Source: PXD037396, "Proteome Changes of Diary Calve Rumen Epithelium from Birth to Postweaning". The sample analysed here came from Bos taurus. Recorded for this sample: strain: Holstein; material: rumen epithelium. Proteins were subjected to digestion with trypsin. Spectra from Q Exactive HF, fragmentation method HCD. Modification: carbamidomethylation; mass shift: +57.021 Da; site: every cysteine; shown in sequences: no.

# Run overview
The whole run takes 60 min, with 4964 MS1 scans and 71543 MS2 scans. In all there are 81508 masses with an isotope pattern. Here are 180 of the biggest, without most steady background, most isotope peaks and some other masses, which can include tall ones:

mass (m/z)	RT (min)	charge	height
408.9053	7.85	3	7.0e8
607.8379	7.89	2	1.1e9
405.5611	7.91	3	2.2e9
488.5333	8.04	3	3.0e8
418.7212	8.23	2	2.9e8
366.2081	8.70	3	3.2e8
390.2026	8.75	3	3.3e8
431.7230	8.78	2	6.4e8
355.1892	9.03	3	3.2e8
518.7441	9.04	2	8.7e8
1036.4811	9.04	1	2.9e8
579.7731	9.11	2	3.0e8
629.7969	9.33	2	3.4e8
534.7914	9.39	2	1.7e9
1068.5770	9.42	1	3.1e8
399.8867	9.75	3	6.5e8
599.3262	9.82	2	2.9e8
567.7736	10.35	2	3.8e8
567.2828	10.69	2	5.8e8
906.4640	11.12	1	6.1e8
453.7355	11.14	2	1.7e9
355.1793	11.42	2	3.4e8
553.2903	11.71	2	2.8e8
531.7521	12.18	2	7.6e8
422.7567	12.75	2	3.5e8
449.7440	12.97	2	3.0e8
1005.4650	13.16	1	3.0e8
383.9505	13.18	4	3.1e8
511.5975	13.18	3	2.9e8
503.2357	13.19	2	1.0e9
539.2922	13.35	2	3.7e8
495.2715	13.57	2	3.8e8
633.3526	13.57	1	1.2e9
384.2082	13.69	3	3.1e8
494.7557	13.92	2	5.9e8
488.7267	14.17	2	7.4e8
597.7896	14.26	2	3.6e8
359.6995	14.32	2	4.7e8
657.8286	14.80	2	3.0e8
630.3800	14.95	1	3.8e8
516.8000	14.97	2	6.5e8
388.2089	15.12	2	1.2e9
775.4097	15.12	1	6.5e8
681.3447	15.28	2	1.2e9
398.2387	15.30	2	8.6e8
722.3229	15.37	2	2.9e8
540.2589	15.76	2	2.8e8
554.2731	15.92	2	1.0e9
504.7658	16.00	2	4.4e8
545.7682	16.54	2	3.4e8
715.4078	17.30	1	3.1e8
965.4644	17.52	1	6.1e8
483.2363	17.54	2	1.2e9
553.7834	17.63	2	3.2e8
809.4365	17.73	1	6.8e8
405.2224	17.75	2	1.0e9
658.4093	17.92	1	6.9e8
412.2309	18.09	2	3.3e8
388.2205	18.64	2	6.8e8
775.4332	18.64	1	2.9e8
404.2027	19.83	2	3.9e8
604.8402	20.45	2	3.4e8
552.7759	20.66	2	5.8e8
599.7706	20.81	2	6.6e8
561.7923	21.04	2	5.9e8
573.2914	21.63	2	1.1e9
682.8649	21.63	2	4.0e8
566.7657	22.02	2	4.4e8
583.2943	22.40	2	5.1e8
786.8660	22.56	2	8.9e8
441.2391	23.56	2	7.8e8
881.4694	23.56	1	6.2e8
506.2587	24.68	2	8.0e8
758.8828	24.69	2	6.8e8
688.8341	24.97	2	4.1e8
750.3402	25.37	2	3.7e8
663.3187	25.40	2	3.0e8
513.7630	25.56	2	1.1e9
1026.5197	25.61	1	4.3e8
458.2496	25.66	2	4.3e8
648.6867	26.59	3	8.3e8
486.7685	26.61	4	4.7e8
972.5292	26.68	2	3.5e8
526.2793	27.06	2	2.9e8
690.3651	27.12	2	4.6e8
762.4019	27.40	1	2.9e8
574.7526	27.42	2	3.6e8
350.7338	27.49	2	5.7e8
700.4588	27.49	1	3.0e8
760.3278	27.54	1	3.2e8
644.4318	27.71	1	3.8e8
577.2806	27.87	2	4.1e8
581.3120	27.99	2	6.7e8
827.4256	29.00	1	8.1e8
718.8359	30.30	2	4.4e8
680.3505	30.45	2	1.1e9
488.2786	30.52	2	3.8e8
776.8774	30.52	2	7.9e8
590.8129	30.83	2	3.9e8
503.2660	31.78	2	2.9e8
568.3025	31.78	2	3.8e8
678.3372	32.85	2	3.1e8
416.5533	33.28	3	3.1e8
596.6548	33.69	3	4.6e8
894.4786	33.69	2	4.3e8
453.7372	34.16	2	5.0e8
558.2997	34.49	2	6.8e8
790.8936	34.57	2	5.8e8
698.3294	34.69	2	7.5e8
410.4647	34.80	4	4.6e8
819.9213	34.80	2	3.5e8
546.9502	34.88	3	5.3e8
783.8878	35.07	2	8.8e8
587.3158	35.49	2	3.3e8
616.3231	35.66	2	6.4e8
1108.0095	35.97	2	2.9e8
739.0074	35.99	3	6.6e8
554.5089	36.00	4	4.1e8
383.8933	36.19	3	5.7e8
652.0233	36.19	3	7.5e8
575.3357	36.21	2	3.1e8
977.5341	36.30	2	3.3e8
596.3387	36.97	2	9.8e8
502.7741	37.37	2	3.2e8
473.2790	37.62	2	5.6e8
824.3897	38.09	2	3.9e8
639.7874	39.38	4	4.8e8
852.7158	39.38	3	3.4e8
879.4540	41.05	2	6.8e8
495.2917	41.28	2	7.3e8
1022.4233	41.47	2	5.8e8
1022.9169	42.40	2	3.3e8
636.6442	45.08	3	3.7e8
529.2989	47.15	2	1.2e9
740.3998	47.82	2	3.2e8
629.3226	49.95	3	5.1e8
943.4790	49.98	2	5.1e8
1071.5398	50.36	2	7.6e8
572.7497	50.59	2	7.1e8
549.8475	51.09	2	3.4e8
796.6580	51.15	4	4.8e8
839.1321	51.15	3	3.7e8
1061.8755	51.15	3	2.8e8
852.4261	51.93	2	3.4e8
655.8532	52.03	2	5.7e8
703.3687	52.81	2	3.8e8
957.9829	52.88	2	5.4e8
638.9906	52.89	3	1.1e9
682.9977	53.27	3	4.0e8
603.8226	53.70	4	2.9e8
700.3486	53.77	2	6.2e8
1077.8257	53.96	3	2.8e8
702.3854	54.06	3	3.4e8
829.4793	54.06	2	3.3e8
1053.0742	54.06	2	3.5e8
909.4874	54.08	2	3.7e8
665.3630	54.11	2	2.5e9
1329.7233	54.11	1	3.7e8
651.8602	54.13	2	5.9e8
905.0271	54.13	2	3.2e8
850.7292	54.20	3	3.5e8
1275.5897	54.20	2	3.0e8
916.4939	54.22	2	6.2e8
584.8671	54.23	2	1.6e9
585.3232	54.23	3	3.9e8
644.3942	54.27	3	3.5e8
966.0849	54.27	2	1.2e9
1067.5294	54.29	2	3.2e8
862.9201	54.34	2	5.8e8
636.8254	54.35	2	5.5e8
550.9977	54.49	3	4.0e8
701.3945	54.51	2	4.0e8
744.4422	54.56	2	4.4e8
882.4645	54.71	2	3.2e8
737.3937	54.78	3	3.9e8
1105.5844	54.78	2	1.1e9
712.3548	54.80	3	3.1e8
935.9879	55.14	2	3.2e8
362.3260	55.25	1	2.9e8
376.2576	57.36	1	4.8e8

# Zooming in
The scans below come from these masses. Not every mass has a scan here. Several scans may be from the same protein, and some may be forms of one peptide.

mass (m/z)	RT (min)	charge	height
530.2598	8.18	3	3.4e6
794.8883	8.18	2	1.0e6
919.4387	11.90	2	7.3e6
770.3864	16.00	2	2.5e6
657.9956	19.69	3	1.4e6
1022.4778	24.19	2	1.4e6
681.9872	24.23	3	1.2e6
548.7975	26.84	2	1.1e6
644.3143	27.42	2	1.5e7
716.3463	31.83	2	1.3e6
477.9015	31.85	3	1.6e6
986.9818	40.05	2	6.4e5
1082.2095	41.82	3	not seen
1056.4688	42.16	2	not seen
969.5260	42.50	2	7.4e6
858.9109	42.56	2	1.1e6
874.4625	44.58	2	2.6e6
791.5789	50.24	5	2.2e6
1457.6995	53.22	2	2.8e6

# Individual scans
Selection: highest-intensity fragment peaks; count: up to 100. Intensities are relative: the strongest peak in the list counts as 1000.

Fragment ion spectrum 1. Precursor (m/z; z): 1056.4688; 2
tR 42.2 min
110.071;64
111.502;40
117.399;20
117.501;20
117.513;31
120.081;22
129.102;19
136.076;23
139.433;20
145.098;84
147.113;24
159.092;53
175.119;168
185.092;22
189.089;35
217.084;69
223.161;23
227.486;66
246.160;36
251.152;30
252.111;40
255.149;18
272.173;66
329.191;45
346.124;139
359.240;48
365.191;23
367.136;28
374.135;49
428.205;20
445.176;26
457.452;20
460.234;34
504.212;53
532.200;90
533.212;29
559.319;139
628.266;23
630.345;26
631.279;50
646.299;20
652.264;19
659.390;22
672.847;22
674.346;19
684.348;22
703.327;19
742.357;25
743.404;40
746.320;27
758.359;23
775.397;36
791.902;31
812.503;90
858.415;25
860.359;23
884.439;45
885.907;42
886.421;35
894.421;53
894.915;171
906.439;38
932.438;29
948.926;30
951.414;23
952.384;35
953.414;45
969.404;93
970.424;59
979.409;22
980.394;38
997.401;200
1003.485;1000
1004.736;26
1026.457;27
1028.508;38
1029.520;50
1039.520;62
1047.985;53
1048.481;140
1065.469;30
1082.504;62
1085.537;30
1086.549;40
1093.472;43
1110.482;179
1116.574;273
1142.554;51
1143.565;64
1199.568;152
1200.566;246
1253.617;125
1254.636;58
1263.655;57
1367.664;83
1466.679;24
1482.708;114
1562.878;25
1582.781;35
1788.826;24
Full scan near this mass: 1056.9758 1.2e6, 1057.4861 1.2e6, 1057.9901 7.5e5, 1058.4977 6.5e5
ID: no reliable match

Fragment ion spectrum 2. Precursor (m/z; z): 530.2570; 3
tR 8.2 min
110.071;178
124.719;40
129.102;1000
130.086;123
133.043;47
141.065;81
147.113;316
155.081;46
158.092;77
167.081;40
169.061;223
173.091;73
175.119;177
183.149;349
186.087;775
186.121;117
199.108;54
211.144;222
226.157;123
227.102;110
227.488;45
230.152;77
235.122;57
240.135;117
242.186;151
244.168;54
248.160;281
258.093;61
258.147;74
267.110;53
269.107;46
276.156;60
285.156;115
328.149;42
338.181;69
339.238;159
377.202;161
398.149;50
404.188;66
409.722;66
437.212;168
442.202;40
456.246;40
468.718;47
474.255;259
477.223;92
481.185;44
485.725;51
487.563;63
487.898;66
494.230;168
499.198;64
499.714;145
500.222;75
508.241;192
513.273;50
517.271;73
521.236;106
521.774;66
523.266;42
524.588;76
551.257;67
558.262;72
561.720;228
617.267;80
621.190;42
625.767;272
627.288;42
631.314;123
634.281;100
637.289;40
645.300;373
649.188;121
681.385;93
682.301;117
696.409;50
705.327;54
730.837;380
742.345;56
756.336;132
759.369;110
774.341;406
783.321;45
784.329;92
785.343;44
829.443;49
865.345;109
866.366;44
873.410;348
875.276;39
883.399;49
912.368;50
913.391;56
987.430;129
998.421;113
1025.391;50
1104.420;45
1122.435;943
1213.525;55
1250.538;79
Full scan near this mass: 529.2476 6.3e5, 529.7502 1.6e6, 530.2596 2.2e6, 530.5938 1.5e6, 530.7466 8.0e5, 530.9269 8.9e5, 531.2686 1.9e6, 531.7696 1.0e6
ID: KPLKPCCACPETK [0.99]
Source protein: Cytochrome c oxidase copper chaperone COX17 (COX17, A0ABI0P376)
Interpreted peaks: 147.113 -> y1, 248.160 -> y2, 377.202 -> y3, 474.255 -> y4, 634.281 -> y5, 705.327 -> y6, 865.345 -> y7, 1025.391 -> y8, 1122.435 -> y9, 561.720 -> y9(2+), 1250.538 -> y10, 625.767 -> y10(2+), 682.301 -> y11(2+), 730.837 -> y12(2+), 487.563 -> y12(3+), 226.157 -> b2, 339.238 -> b3, 558.262 -> b9(2+), 129.102 -> y1-18, 130.086 -> y1-17, 230.152 -> y2-18, 456.246 -> y4-18, 617.267 -> y5-17, 1104.420 -> y9-18, 524.588 -> p-17(3+), 328.149 -> PET internal, 649.188 -> PCCAC internal, 133.043 -> imm. C(cam), 487.898 -> y12(3+) iso1
Looks chimeric with: ANVEHMTEK, 2+, precursor 529.75. Ions: 186.087 -> b2, 276.156 -> y2, 285.156 -> b3, 508.241 -> y4, 551.257 -> b5, 645.300 -> y5, 774.341 -> y6, 873.410 -> y7

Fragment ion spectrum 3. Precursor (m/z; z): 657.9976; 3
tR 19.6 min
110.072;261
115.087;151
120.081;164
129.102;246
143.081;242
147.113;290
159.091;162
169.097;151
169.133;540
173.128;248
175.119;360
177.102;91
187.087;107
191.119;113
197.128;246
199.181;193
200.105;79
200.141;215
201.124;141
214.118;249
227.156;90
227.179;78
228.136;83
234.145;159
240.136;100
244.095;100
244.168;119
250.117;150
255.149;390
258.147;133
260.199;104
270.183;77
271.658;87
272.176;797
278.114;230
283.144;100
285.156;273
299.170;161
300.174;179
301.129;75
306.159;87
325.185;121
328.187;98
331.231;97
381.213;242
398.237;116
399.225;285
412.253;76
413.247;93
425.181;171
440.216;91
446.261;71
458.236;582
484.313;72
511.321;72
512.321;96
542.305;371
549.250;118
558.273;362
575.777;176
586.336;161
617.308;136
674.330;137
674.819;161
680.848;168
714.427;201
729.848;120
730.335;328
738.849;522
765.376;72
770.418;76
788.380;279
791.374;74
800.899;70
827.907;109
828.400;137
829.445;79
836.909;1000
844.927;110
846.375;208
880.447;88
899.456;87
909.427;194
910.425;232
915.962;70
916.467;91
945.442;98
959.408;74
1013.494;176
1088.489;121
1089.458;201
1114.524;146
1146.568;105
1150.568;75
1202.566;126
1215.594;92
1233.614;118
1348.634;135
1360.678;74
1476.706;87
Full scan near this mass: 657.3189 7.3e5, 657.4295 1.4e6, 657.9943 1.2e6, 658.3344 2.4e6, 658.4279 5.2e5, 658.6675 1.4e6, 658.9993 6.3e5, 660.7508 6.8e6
ID: WLPVQDSSTEDKKPGER [0.99]
Source protein: Signal peptidase complex subunit 1 (SPCS1, Q3T134)
Interpreted peaks: 175.119 -> y1, 458.236 -> y4, 586.336 -> y5, 714.427 -> y6, 829.445 -> y7, 1146.568 -> y10, 1233.614 -> y11, 617.308 -> y11(2+), 1348.634 -> y12, 674.819 -> y12(2+), 1476.706 -> y13, 738.849 -> y13(2+), 788.380 -> y14(2+), 836.909 -> y15(2+), 558.273 -> y15(3+), 300.174 -> b2, 285.156 -> y5-17(2+), 1215.594 -> y11-18, 729.848 -> y13-18(2+), 730.335 -> y13-17(2+), 827.907 -> y15-18(2+), 828.400 -> y15-17(2+), 272.176 -> a2, 325.185 -> PVQ internal, 440.216 -> PVQD internal, 159.091 -> imm. W

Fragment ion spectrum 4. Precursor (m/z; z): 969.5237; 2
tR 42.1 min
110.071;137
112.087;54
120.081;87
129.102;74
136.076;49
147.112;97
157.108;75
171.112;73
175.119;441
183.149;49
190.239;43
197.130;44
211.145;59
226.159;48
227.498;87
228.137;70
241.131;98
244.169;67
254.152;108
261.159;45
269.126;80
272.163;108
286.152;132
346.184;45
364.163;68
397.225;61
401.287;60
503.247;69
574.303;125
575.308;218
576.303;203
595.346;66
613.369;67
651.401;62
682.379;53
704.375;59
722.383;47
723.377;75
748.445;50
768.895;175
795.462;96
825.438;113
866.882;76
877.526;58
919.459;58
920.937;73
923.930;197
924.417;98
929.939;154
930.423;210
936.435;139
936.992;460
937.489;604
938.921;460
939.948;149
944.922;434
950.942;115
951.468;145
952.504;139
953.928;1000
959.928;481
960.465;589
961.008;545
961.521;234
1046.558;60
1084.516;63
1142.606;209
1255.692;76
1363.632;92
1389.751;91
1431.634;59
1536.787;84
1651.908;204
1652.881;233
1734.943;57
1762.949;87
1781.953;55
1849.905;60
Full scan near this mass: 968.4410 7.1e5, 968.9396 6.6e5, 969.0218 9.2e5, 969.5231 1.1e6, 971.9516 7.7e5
ID: REPWLLPSQYHEIIR picked at isotope +1 [0.99]
Source protein: Neutral alpha-glucosidase AB (GANAB, F1N6Y1)
Interpreted peaks: 175.119 -> y1, 401.287 -> y3, 1142.606 -> y9, 1255.692 -> y10, 1651.908 -> y13, 286.152 -> b2, 682.379 -> b5, 795.462 -> b6, 704.375 -> b11(2+), 1536.787 -> b12, 768.895 -> b12(2+), 825.438 -> b13(2+), 1762.949 -> b14, 269.126 -> b2-17, 961.521 -> b8-18, 1734.943 -> a14, 110.071 -> imm. H, 112.087 -> imm. R-17, 136.076 -> imm. Y

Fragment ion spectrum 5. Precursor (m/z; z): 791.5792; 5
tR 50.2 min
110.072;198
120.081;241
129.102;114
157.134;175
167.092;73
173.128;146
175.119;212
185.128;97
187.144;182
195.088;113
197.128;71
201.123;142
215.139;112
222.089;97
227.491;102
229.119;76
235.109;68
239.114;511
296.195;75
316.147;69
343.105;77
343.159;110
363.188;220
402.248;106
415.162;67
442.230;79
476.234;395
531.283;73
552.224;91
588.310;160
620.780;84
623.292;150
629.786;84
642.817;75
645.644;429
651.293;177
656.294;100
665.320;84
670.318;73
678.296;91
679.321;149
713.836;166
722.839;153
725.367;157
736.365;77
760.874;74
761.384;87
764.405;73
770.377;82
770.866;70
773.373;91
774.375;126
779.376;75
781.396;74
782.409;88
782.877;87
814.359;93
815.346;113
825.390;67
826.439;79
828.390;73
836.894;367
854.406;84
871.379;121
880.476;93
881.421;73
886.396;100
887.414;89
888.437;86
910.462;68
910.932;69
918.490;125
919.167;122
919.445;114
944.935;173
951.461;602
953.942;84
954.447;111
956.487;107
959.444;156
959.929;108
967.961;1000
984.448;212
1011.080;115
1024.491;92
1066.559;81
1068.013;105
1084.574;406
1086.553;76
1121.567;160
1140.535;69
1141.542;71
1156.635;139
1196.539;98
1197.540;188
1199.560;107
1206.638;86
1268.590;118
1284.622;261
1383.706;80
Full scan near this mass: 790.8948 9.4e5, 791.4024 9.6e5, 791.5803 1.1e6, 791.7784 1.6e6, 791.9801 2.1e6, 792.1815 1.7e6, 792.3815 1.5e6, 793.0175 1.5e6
ID: THSDSKPYGPTSVSLDFSLPGMEHVYGIPEHADNLR [0.99]
Source protein: Neutral alpha-glucosidase AB (GANAB, F1N6Y1)
Interpreted peaks: 175.119 -> y1, 402.248 -> y3, 588.310 -> y5, 725.367 -> y6, 363.188 -> y6(2+), 854.406 -> y7, 951.461 -> y8, 476.234 -> y8(2+), 1121.567 -> y10, 1284.622 -> y11, 642.817 -> y11(2+), 1383.706 -> y12, 760.874 -> y13(2+), 825.390 -> y14(2+), 919.445 -> y16(2+), 967.961 -> y17(2+), 645.644 -> y17(3+), 1024.491 -> y18(2+), 1068.013 -> y19(2+), 1141.542 -> y20(2+), 761.384 -> y20(3+), 239.114 -> b2, 656.294 -> b6, 629.786 -> b12(2+), 679.321 -> b13(2+), 722.839 -> b14(2+), 779.376 -> b15(2+), 836.894 -> b16(2+), 953.942 -> b18(2+), 910.932 -> y16-17(2+), 959.444 -> y17-17(2+), 620.780 -> b12-18(2+), 670.318 -> b13-18(2+), 713.836 -> b14-18(2+), 770.377 -> b15-18(2+), 770.866 -> b15-17(2+), 828.390 -> b16-17(2+), 944.935 -> b18-18(2+), 173.128 -> SL-28 internal, 201.123 -> SL internal, 229.119 -> LD internal, 235.109 -> FS internal, 316.147 -> SLD internal, 343.159 -> DNL internal, 415.162 -> PGME internal, 552.224 -> PGMEH internal, 651.293 -> PGMEHV internal, 110.072 -> imm. H, 120.081 -> imm. F, 954.447 -> b18(2+) iso1

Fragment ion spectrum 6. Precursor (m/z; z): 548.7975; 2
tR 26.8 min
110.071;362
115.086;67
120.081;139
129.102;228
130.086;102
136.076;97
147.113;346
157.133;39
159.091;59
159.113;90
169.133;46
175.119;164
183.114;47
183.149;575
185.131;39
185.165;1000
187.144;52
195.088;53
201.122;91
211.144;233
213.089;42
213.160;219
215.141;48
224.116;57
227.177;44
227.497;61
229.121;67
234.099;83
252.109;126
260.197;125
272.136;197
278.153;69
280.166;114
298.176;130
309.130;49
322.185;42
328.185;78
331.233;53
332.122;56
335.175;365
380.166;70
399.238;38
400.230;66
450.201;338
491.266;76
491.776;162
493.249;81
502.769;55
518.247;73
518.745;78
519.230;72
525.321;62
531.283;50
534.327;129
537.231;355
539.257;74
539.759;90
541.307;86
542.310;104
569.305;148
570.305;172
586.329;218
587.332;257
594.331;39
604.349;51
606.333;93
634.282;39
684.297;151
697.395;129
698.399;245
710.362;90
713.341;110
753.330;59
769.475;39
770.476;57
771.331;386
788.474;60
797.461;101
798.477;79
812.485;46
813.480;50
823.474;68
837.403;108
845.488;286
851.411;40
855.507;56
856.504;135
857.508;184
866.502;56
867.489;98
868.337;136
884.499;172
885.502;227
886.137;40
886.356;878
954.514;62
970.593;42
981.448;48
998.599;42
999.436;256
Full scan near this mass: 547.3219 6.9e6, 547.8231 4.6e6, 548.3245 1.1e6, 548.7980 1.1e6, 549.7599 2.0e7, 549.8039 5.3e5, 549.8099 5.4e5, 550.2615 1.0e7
ID: GGHGALICALK [0.99]
Source protein: S-formylglutathione hydrolase (ESD, Q08E20)
Interpreted peaks: 147.113 -> y1, 260.197 -> y2, 331.233 -> y3, 491.266 -> y4, 604.349 -> y5, 788.474 -> y7, 845.488 -> y8, 491.776 -> y9(2+), 252.109 -> b3, 309.130 -> b4, 380.166 -> b5, 493.249 -> b6, 606.333 -> b7, 837.403 -> b9, 129.102 -> y1-18, 130.086 -> y1-17, 587.332 -> y5-17, 234.099 -> b3-18, 224.116 -> a3, 110.071 -> imm. H

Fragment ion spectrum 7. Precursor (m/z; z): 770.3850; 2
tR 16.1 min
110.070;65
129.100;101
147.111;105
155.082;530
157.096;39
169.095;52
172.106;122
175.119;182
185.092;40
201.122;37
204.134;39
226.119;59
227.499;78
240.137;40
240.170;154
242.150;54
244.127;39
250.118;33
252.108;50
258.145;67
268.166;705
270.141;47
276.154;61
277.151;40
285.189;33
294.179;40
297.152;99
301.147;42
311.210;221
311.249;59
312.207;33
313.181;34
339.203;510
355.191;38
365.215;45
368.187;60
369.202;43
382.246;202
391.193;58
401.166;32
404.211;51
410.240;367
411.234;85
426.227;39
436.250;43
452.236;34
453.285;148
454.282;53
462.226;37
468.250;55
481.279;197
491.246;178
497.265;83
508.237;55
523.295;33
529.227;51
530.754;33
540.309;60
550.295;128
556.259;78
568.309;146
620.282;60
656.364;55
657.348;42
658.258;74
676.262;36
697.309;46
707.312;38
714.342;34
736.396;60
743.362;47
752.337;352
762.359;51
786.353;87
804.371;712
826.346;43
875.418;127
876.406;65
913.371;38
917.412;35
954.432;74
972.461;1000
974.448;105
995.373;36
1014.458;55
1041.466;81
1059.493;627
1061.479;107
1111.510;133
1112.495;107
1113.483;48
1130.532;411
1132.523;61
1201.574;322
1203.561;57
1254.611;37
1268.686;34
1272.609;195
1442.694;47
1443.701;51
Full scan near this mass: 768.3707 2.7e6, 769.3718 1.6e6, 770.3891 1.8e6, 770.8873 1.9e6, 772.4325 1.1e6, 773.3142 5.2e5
ID: PGLAAASPAPSESQEK [0.99]
Source protein: Cytochrome c oxidase copper chaperone COX17 (COX17, A0ABI0P376)
Interpreted peaks: 147.111 -> y1, 276.154 -> y2, 404.211 -> y3, 491.246 -> y4, 620.282 -> y5, 707.312 -> y6, 804.371 -> y7, 875.418 -> y8, 972.461 -> y9, 1059.493 -> y10, 1130.532 -> y11, 1201.574 -> y12, 1272.609 -> y13, 1442.694 -> y15, 155.082 -> b2, 268.166 -> b3, 339.203 -> b4, 410.240 -> b5, 481.279 -> b6, 568.309 -> b7, 736.396 -> b9, 258.145 -> y2-18, 786.353 -> y7-18, 1041.466 -> y10-18, 1254.611 -> y13-18, 550.295 -> b7-18, 240.170 -> a3, 311.210 -> a4, 382.246 -> a5, 453.285 -> a6, 157.096 -> SP-28 internal, 169.095 -> PA internal, 185.092 -> SP internal, 242.150 -> GLA internal, 401.166 -> PSES internal, 529.227 -> PSESQ internal, 1443.701 -> y15 iso1

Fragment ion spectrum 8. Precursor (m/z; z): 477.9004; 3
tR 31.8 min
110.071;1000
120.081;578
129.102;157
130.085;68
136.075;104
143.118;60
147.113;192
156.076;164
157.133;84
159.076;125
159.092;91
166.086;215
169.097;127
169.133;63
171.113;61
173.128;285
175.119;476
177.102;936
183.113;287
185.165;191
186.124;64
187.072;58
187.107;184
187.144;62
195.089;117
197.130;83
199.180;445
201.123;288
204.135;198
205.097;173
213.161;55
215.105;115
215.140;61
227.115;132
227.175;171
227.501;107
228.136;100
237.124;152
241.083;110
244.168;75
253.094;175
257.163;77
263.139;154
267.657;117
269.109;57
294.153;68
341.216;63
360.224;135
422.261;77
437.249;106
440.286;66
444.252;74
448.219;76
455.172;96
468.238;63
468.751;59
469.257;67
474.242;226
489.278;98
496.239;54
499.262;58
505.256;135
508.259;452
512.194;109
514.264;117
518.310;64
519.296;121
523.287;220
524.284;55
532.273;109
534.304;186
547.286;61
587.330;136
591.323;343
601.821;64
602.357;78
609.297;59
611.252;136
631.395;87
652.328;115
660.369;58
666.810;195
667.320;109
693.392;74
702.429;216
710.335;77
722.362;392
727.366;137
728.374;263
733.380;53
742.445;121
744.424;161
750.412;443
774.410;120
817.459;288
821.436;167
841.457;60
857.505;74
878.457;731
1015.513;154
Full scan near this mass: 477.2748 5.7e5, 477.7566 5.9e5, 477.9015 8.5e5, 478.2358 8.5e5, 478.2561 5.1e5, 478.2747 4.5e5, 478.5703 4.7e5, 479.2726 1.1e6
ID: VDAMHGVMGPYVR [0.99]
Source protein: PGM5 protein (PGM5, A6QNJ7)
Interpreted peaks: 175.119 -> y1, 437.249 -> y3, 534.304 -> y4, 267.657 -> y4(2+), 591.323 -> y5, 722.362 -> y6, 821.436 -> y7, 878.457 -> y8, 1015.513 -> y9, 508.259 -> y9(2+), 609.297 -> y11(2+), 666.810 -> y12(2+), 215.105 -> b2, 611.252 -> b6, 710.335 -> b7, 257.163 -> y2-17, 187.107 -> a2, 294.153 -> HGV internal, 455.172 -> DAMH internal, 110.071 -> imm. H, 136.075 -> imm. Y

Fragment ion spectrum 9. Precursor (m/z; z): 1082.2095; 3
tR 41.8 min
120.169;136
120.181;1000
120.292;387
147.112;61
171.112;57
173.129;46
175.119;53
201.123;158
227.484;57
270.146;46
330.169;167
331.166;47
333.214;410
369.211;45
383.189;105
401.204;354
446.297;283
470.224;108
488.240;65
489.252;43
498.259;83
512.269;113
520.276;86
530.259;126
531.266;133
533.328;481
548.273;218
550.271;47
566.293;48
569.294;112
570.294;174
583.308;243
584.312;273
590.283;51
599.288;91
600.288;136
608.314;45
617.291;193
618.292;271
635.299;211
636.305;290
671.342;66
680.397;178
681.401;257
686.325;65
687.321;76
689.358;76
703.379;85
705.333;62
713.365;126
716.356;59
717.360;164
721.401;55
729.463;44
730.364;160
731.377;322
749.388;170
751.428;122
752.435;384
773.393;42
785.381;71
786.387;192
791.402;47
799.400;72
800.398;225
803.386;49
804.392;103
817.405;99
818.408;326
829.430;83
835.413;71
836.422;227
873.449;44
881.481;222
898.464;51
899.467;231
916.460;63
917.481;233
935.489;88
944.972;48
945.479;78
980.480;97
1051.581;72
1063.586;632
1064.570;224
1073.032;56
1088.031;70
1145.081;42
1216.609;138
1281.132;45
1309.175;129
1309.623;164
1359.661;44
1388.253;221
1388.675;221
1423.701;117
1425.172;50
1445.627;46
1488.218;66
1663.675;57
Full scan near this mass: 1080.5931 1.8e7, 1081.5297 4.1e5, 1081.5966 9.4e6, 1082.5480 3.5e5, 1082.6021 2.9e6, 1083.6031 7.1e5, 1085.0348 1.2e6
ID: GLVQAGTGQ[+0.9840]GSLSQAGSSPTQDRDTDVLSAALR [0.65]; else GLVQAGTGQGSLSQAGSSPTQDRDTDVLSAALR picked at isotope +1 [0.15]; else GLVQ[+0.9840]AGTGQGSLSQAGSSPTQDRDTDVLSAALR [0.05]
Source protein: Mitochondrial potassium channel (CCDC51, Q5E9Q3)
Interpreted peaks, taking the likeliest candidate: 175.119 -> y1, 729.463 -> y7, 730.364 -> y13(2+), 829.430 -> y15(2+), 916.460 -> y17(2+), 944.972 -> y18(2+), 980.480 -> y19(2+), 1088.031 -> y21(2+), 1216.609 -> y24(2+), 1281.132 -> y25(2+), 1309.623 -> y26(2+), 1388.675 -> y28(2+), 1488.218 -> y30(2+), 171.112 -> b2, 945.479 -> y18(2+) iso1

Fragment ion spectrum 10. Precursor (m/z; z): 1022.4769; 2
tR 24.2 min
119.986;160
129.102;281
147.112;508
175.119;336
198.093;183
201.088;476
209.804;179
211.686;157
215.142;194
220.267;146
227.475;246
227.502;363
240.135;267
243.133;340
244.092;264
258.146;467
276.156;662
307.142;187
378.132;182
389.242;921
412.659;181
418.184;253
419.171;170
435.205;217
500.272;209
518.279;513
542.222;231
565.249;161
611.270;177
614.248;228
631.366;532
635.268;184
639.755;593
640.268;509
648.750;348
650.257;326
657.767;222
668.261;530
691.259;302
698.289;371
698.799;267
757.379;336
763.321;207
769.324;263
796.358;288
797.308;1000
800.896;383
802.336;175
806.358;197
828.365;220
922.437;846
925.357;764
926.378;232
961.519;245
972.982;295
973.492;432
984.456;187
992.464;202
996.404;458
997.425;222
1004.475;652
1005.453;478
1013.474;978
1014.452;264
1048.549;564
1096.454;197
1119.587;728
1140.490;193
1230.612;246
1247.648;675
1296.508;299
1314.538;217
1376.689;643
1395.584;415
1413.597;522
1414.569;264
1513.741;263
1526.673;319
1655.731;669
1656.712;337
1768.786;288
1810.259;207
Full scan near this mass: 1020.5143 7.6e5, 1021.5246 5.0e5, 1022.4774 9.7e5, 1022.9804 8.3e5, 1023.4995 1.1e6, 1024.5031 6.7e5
ID: AEAGDSHEQASGSSVLELEK [0.99]
Source protein: Protein HP-25 homolog 1 (Q2KIX7)
Interpreted peaks: 147.112 -> y1, 276.156 -> y2, 389.242 -> y3, 518.279 -> y4, 631.366 -> y5, 961.519 -> y9, 1048.549 -> y10, 1119.587 -> y11, 1247.648 -> y12, 1376.689 -> y13, 1513.741 -> y14, 757.379 -> y14(2+), 800.896 -> y15(2+), 922.437 -> y18(2+), 201.088 -> b2, 668.261 -> b7, 797.308 -> b8, 925.357 -> b9, 996.404 -> b10, 542.222 -> b11(2+), 614.248 -> b13(2+), 1314.538 -> b14, 657.767 -> b14(2+), 1413.597 -> b15, 1526.673 -> b16, 1655.731 -> b17, 828.365 -> b17(2+), 1768.786 -> b18, 129.102 -> y1-18, 258.146 -> y2-18, 500.272 -> y4-18, 1230.612 -> y12-17, 650.257 -> b7-18, 1296.508 -> b14-18, 648.750 -> b14-18(2+), 1395.584 -> b15-18, 698.289 -> b15-18(2+), 640.268 -> a7, 1013.474 -> p-18(2+), 243.133 -> LE internal, 244.092 -> AGD internal

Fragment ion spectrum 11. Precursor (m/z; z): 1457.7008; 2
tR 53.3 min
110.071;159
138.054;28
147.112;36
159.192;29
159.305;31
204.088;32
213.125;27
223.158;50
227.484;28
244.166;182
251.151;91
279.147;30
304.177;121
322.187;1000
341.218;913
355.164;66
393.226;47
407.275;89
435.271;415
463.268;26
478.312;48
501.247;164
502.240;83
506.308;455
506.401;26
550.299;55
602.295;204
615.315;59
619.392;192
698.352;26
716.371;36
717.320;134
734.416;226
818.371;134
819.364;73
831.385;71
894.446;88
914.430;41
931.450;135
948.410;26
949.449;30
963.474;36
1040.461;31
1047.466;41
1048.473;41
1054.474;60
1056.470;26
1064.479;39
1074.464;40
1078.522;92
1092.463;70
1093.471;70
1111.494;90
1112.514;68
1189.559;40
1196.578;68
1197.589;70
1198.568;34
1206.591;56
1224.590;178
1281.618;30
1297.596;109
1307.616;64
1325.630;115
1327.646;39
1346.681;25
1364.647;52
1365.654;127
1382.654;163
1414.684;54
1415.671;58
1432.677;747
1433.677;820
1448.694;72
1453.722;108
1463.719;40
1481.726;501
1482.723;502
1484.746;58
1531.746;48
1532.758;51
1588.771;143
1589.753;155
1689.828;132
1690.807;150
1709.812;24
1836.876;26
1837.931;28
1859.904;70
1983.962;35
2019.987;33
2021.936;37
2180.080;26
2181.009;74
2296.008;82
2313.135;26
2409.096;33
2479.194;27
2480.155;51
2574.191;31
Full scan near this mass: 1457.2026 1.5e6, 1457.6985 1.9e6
ID: AIHIALDCCGLTGVPEQFLTDTCPPK picked at isotope +1 [0.90]
Source protein: CD9 antigen (CD9, P30932)
Interpreted peaks: 147.112 -> y1, 244.166 -> y2, 341.218 -> y3, 501.247 -> y4, 602.295 -> y5, 717.320 -> y6, 818.371 -> y7, 931.450 -> y8, 1078.522 -> y9, 1206.591 -> y10, 1432.677 -> y12, 1531.746 -> y13, 1588.771 -> y14, 1689.828 -> y15, 1859.904 -> y17, 322.187 -> b3, 435.271 -> b4, 506.308 -> b5, 619.392 -> b6, 734.416 -> b7, 894.446 -> b8, 1054.474 -> b9, 1111.494 -> b10, 1224.590 -> b11, 1325.630 -> b12, 1382.654 -> b13, 1481.726 -> b14, 914.430 -> y8-17, 1189.559 -> y10-17, 1414.684 -> y12-18, 1415.671 -> y12-17, 2574.191 -> y23-18, 304.177 -> b3-18, 1307.616 -> b12-18, 1364.647 -> b13-18, 1463.719 -> b14-18, 2180.080 -> b20-17, 1198.568 -> b22-17(2+), 407.275 -> a4, 478.312 -> a5, 1453.722 -> a14, 1448.694 -> p-17(2+), 251.151 -> IH internal, 615.315 -> PEQFL internal, 110.071 -> imm. H, 1365.654 -> b13-18 iso1, 1433.677 -> y12 iso1, 1482.723 -> b14 iso1, 1532.758 -> y13 iso1

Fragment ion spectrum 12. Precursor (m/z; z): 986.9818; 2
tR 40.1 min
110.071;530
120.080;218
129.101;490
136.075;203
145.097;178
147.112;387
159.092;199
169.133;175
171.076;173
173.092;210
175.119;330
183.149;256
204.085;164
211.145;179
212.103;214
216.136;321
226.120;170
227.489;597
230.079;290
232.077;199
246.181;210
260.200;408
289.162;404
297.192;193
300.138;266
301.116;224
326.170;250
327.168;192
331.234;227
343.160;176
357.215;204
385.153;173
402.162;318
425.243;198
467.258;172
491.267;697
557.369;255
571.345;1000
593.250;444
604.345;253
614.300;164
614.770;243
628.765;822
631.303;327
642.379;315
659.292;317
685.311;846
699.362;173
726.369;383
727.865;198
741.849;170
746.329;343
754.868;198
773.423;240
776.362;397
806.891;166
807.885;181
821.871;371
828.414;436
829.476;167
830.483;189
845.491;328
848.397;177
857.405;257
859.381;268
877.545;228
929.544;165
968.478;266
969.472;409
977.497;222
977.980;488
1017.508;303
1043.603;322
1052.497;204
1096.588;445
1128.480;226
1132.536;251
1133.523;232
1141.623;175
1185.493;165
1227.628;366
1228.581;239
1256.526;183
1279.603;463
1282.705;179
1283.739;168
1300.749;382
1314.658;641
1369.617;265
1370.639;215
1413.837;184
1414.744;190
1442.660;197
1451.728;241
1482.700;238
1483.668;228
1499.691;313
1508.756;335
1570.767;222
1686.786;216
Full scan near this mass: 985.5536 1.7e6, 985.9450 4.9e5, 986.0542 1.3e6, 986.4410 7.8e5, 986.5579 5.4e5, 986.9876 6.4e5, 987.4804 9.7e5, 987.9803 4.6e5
Compared with scan 6, the neutral mass is about 876.37 Da heavier. Shared peaks include that scan's y1, y2, y3, y4, y5 and y8. Moved by the same mass: that scan's b3 to 1128.480 (b11 here), b4 to 1185.493 (b12 here), b5 to 1256.526 (b13 here), b6 to 1369.617 (b14 here), b7 to 1482.700 (b15 here).
ID: MSVFGHSMGGHGALICALK [0.99]
Source protein: S-formylglutathione hydrolase (ESD, Q08E20)
Interpreted peaks: 147.112 -> y1, 260.200 -> y2, 331.234 -> y3, 491.267 -> y4, 604.345 -> y5, 845.491 -> y8, 1096.588 -> y11, 1227.628 -> y12, 1314.658 -> y13, 1451.728 -> y14, 726.369 -> y14(2+), 1508.756 -> y15, 754.868 -> y15(2+), 828.414 -> y16(2+), 659.292 -> b6, 746.329 -> b7, 1128.480 -> b11, 1185.493 -> b12, 593.250 -> b12(2+), 1256.526 -> b13, 628.765 -> b13(2+), 1369.617 -> b14, 685.311 -> b14(2+), 1482.700 -> b15, 741.849 -> b15(2+), 821.871 -> b16(2+), 129.101 -> y1-18, 300.138 -> b3-18, 848.397 -> b17-18(2+), 631.303 -> a6, 977.980 -> p-18(2+), 110.071 -> imm. H, 120.080 -> imm. F
Looks chimeric with: TANDAGYFDNEMAPVEVK, 2+, precursor 985.94. Ions: 173.092 -> b2, 246.181 -> y2, 402.162 -> b4, 571.345 -> y5, 642.379 -> y6, 773.423 -> y7

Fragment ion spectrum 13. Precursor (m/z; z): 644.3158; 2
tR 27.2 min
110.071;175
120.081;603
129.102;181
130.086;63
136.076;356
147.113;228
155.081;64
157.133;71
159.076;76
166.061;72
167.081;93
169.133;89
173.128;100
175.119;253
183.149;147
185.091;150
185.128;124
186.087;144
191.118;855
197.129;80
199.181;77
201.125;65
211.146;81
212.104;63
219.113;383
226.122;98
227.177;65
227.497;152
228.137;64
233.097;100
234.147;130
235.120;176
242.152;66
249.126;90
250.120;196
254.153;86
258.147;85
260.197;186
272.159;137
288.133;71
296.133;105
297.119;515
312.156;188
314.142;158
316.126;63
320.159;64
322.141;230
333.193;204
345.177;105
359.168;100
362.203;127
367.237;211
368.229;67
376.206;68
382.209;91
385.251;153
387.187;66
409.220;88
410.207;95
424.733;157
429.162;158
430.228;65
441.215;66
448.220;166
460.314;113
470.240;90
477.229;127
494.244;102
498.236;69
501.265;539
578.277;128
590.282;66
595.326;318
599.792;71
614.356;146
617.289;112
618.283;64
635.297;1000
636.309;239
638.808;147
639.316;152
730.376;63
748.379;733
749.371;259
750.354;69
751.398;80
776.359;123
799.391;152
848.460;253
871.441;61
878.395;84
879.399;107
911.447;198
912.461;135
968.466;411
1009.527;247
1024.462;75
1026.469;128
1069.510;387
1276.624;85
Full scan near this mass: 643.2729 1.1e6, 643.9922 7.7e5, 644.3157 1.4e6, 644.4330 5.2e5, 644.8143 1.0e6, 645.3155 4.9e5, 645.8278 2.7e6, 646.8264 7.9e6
ID: AFTGYLGTDQSK [0.99]
Source protein: S-formylglutathione hydrolase (ESD, Q08E20)
Interpreted peaks: 147.113 -> y1, 234.147 -> y2, 362.203 -> y3, 477.229 -> y4, 578.277 -> y5, 635.297 -> y6, 748.379 -> y7, 911.447 -> y8, 968.466 -> y9, 1069.510 -> y10, 219.113 -> b2, 320.159 -> b3, 129.102 -> y1-18, 130.086 -> y1-17, 345.177 -> y3-17, 617.289 -> y6-18, 730.376 -> y7-18, 599.792 -> y11-18(2+), 359.168 -> b4-18, 191.118 -> a2, 272.159 -> LGT internal, 322.141 -> TGY internal, 387.187 -> LGTD internal, 120.081 -> imm. F, 136.076 -> imm. Y

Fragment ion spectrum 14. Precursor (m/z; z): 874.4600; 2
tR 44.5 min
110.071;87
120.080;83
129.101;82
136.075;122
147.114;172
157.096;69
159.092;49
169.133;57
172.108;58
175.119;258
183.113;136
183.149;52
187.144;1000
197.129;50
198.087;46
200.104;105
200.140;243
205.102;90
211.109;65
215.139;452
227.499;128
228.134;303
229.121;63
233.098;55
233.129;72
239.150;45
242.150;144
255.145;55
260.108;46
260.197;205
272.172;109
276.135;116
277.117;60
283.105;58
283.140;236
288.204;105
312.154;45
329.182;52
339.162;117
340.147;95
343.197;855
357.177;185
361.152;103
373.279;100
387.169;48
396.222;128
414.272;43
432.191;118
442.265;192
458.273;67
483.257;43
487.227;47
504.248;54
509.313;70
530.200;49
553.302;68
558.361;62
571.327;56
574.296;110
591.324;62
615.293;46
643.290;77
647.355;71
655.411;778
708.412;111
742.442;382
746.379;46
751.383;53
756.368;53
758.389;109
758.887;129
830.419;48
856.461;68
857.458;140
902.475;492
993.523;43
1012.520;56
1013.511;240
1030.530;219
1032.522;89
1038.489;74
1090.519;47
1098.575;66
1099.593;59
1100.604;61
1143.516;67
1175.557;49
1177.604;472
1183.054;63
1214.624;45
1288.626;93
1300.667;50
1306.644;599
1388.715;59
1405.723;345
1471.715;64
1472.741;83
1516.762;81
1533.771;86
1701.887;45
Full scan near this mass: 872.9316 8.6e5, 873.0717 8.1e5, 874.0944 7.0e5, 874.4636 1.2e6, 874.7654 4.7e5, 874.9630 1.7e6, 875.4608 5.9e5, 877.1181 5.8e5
ID: TIQVEFQCSPGQILK [0.99]
Source protein: CCN family member 3 (CCN3, F6QFT2)
Interpreted peaks: 147.114 -> y1, 260.197 -> y2, 373.279 -> y3, 558.361 -> y5, 655.411 -> y6, 742.442 -> y7, 902.475 -> y8, 1030.530 -> y9, 1177.604 -> y10, 1306.644 -> y11, 1405.723 -> y12, 1533.771 -> y13, 215.139 -> b2, 343.197 -> b3, 442.265 -> b4, 129.101 -> y1-18, 1012.520 -> y9-18, 1013.511 -> y9-17, 1288.626 -> y11-18, 1516.762 -> y13-17, 758.389 -> y13-18(2+), 197.129 -> b2-18, 553.302 -> b5-18, 187.144 -> a2, 414.272 -> a4, 200.140 -> QV-28 internal, 228.134 -> QV internal, 242.150 -> IQ internal, 276.135 -> FQ internal, 277.117 -> EF internal, 283.140 -> PGQ internal, 357.177 -> QVE internal, 396.222 -> PGQI internal, 504.248 -> QVEF internal, 120.080 -> imm. F, 758.887 -> y13-18(2+) iso1

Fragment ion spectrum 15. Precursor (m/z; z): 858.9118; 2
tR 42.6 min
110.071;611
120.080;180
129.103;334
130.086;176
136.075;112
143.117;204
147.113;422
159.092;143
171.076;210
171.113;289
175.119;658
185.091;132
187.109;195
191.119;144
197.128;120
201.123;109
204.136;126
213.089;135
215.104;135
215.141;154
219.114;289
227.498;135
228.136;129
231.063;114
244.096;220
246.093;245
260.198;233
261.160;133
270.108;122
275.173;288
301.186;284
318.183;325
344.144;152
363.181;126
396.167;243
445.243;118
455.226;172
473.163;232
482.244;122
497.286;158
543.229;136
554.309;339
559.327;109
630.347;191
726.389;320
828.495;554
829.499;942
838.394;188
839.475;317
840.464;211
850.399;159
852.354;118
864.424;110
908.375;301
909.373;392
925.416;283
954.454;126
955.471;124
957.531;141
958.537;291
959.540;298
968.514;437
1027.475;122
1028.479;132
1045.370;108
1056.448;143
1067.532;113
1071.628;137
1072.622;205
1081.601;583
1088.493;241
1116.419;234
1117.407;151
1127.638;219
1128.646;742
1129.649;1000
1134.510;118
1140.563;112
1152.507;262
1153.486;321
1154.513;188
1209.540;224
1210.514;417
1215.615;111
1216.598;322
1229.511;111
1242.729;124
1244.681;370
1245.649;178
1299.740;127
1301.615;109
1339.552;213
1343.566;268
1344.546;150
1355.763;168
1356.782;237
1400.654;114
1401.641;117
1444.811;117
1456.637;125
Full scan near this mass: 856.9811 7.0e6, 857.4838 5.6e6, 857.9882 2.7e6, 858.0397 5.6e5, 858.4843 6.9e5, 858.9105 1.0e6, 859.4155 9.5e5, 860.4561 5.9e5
ID: DDNQYLELATLEHR [0.99]
Source protein: Mitochondrial potassium channel (CCDC51, Q5E9Q3)
Interpreted peaks: 175.119 -> y1, 554.309 -> y4, 726.389 -> y6, 839.475 -> y7, 968.514 -> y8, 1081.601 -> y9, 1244.681 -> y10, 231.063 -> b2, 473.163 -> b4, 850.399 -> p-17(2+), 110.071 -> imm. H, 136.075 -> imm. Y

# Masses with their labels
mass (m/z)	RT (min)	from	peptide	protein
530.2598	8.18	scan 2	KPLKPCCACPETK	COX17
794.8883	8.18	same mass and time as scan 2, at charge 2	KPLKPCCACPETK	COX17
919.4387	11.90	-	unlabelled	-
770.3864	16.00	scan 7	PGLAAASPAPSESQEK	COX17
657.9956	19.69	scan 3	WLPVQDSSTEDKKPGER	SPCS1
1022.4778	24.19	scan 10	AEAGDSHEQASGSSVLELEK	Protein HP-25 homolog 1 (Q2KIX7)
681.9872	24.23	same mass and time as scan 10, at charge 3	AEAGDSHEQASGSSVLELEK	Protein HP-25 homolog 1 (Q2KIX7)
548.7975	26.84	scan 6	GGHGALICALK	ESD
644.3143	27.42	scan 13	AFTGYLGTDQSK	ESD
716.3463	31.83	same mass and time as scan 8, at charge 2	VDAMHGVMGPYVR	PGM5
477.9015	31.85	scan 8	VDAMHGVMGPYVR	PGM5
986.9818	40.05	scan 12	MSVFGHSMGGHGALICALK	ESD
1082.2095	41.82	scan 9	GLVQAGTGQ[+0.9840]GSLSQAGSSPTQDRDTDVLSAALR (modification uncertain)	CCDC51
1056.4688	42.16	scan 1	unlabelled	-
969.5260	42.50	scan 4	REPWLLPSQYHEIIR picked at isotope +1	GANAB
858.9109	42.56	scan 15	DDNQYLELATLEHR	CCDC51
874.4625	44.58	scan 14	TIQVEFQCSPGQILK	CCN3
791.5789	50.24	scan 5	THSDSKPYGPTSVSLDFSLPGMEHVYGIPEHADNLR	GANAB
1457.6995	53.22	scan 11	AIHIALDCCGLTGVPEQFLTDTCPPK picked at isotope +1	CD9

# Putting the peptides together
- Scans 2 and 7: 2 peptides of Cytochrome c oxidase copper chaperone COX17 (COX17, A0ABI0P376). These scans cover residues 27-55 of its 88 residues.
- Scans 4 and 5: 2 peptides of Neutral alpha-glucosidase AB (GANAB, F1N6Y1). These scans cover residues 254-289 and 706-720 of its 966 residues.
- Scans 6, 12 and 13: 3 peptides of S-formylglutathione hydrolase (ESD, Q08E20). These scans cover residues 143-161 and 187-198 of its 282 residues.
- Scans 9 and 15: 2 peptides of Mitochondrial potassium channel (CCDC51, Q5E9Q3). These scans cover residues 138-151 and 266-298 of its 404 residues.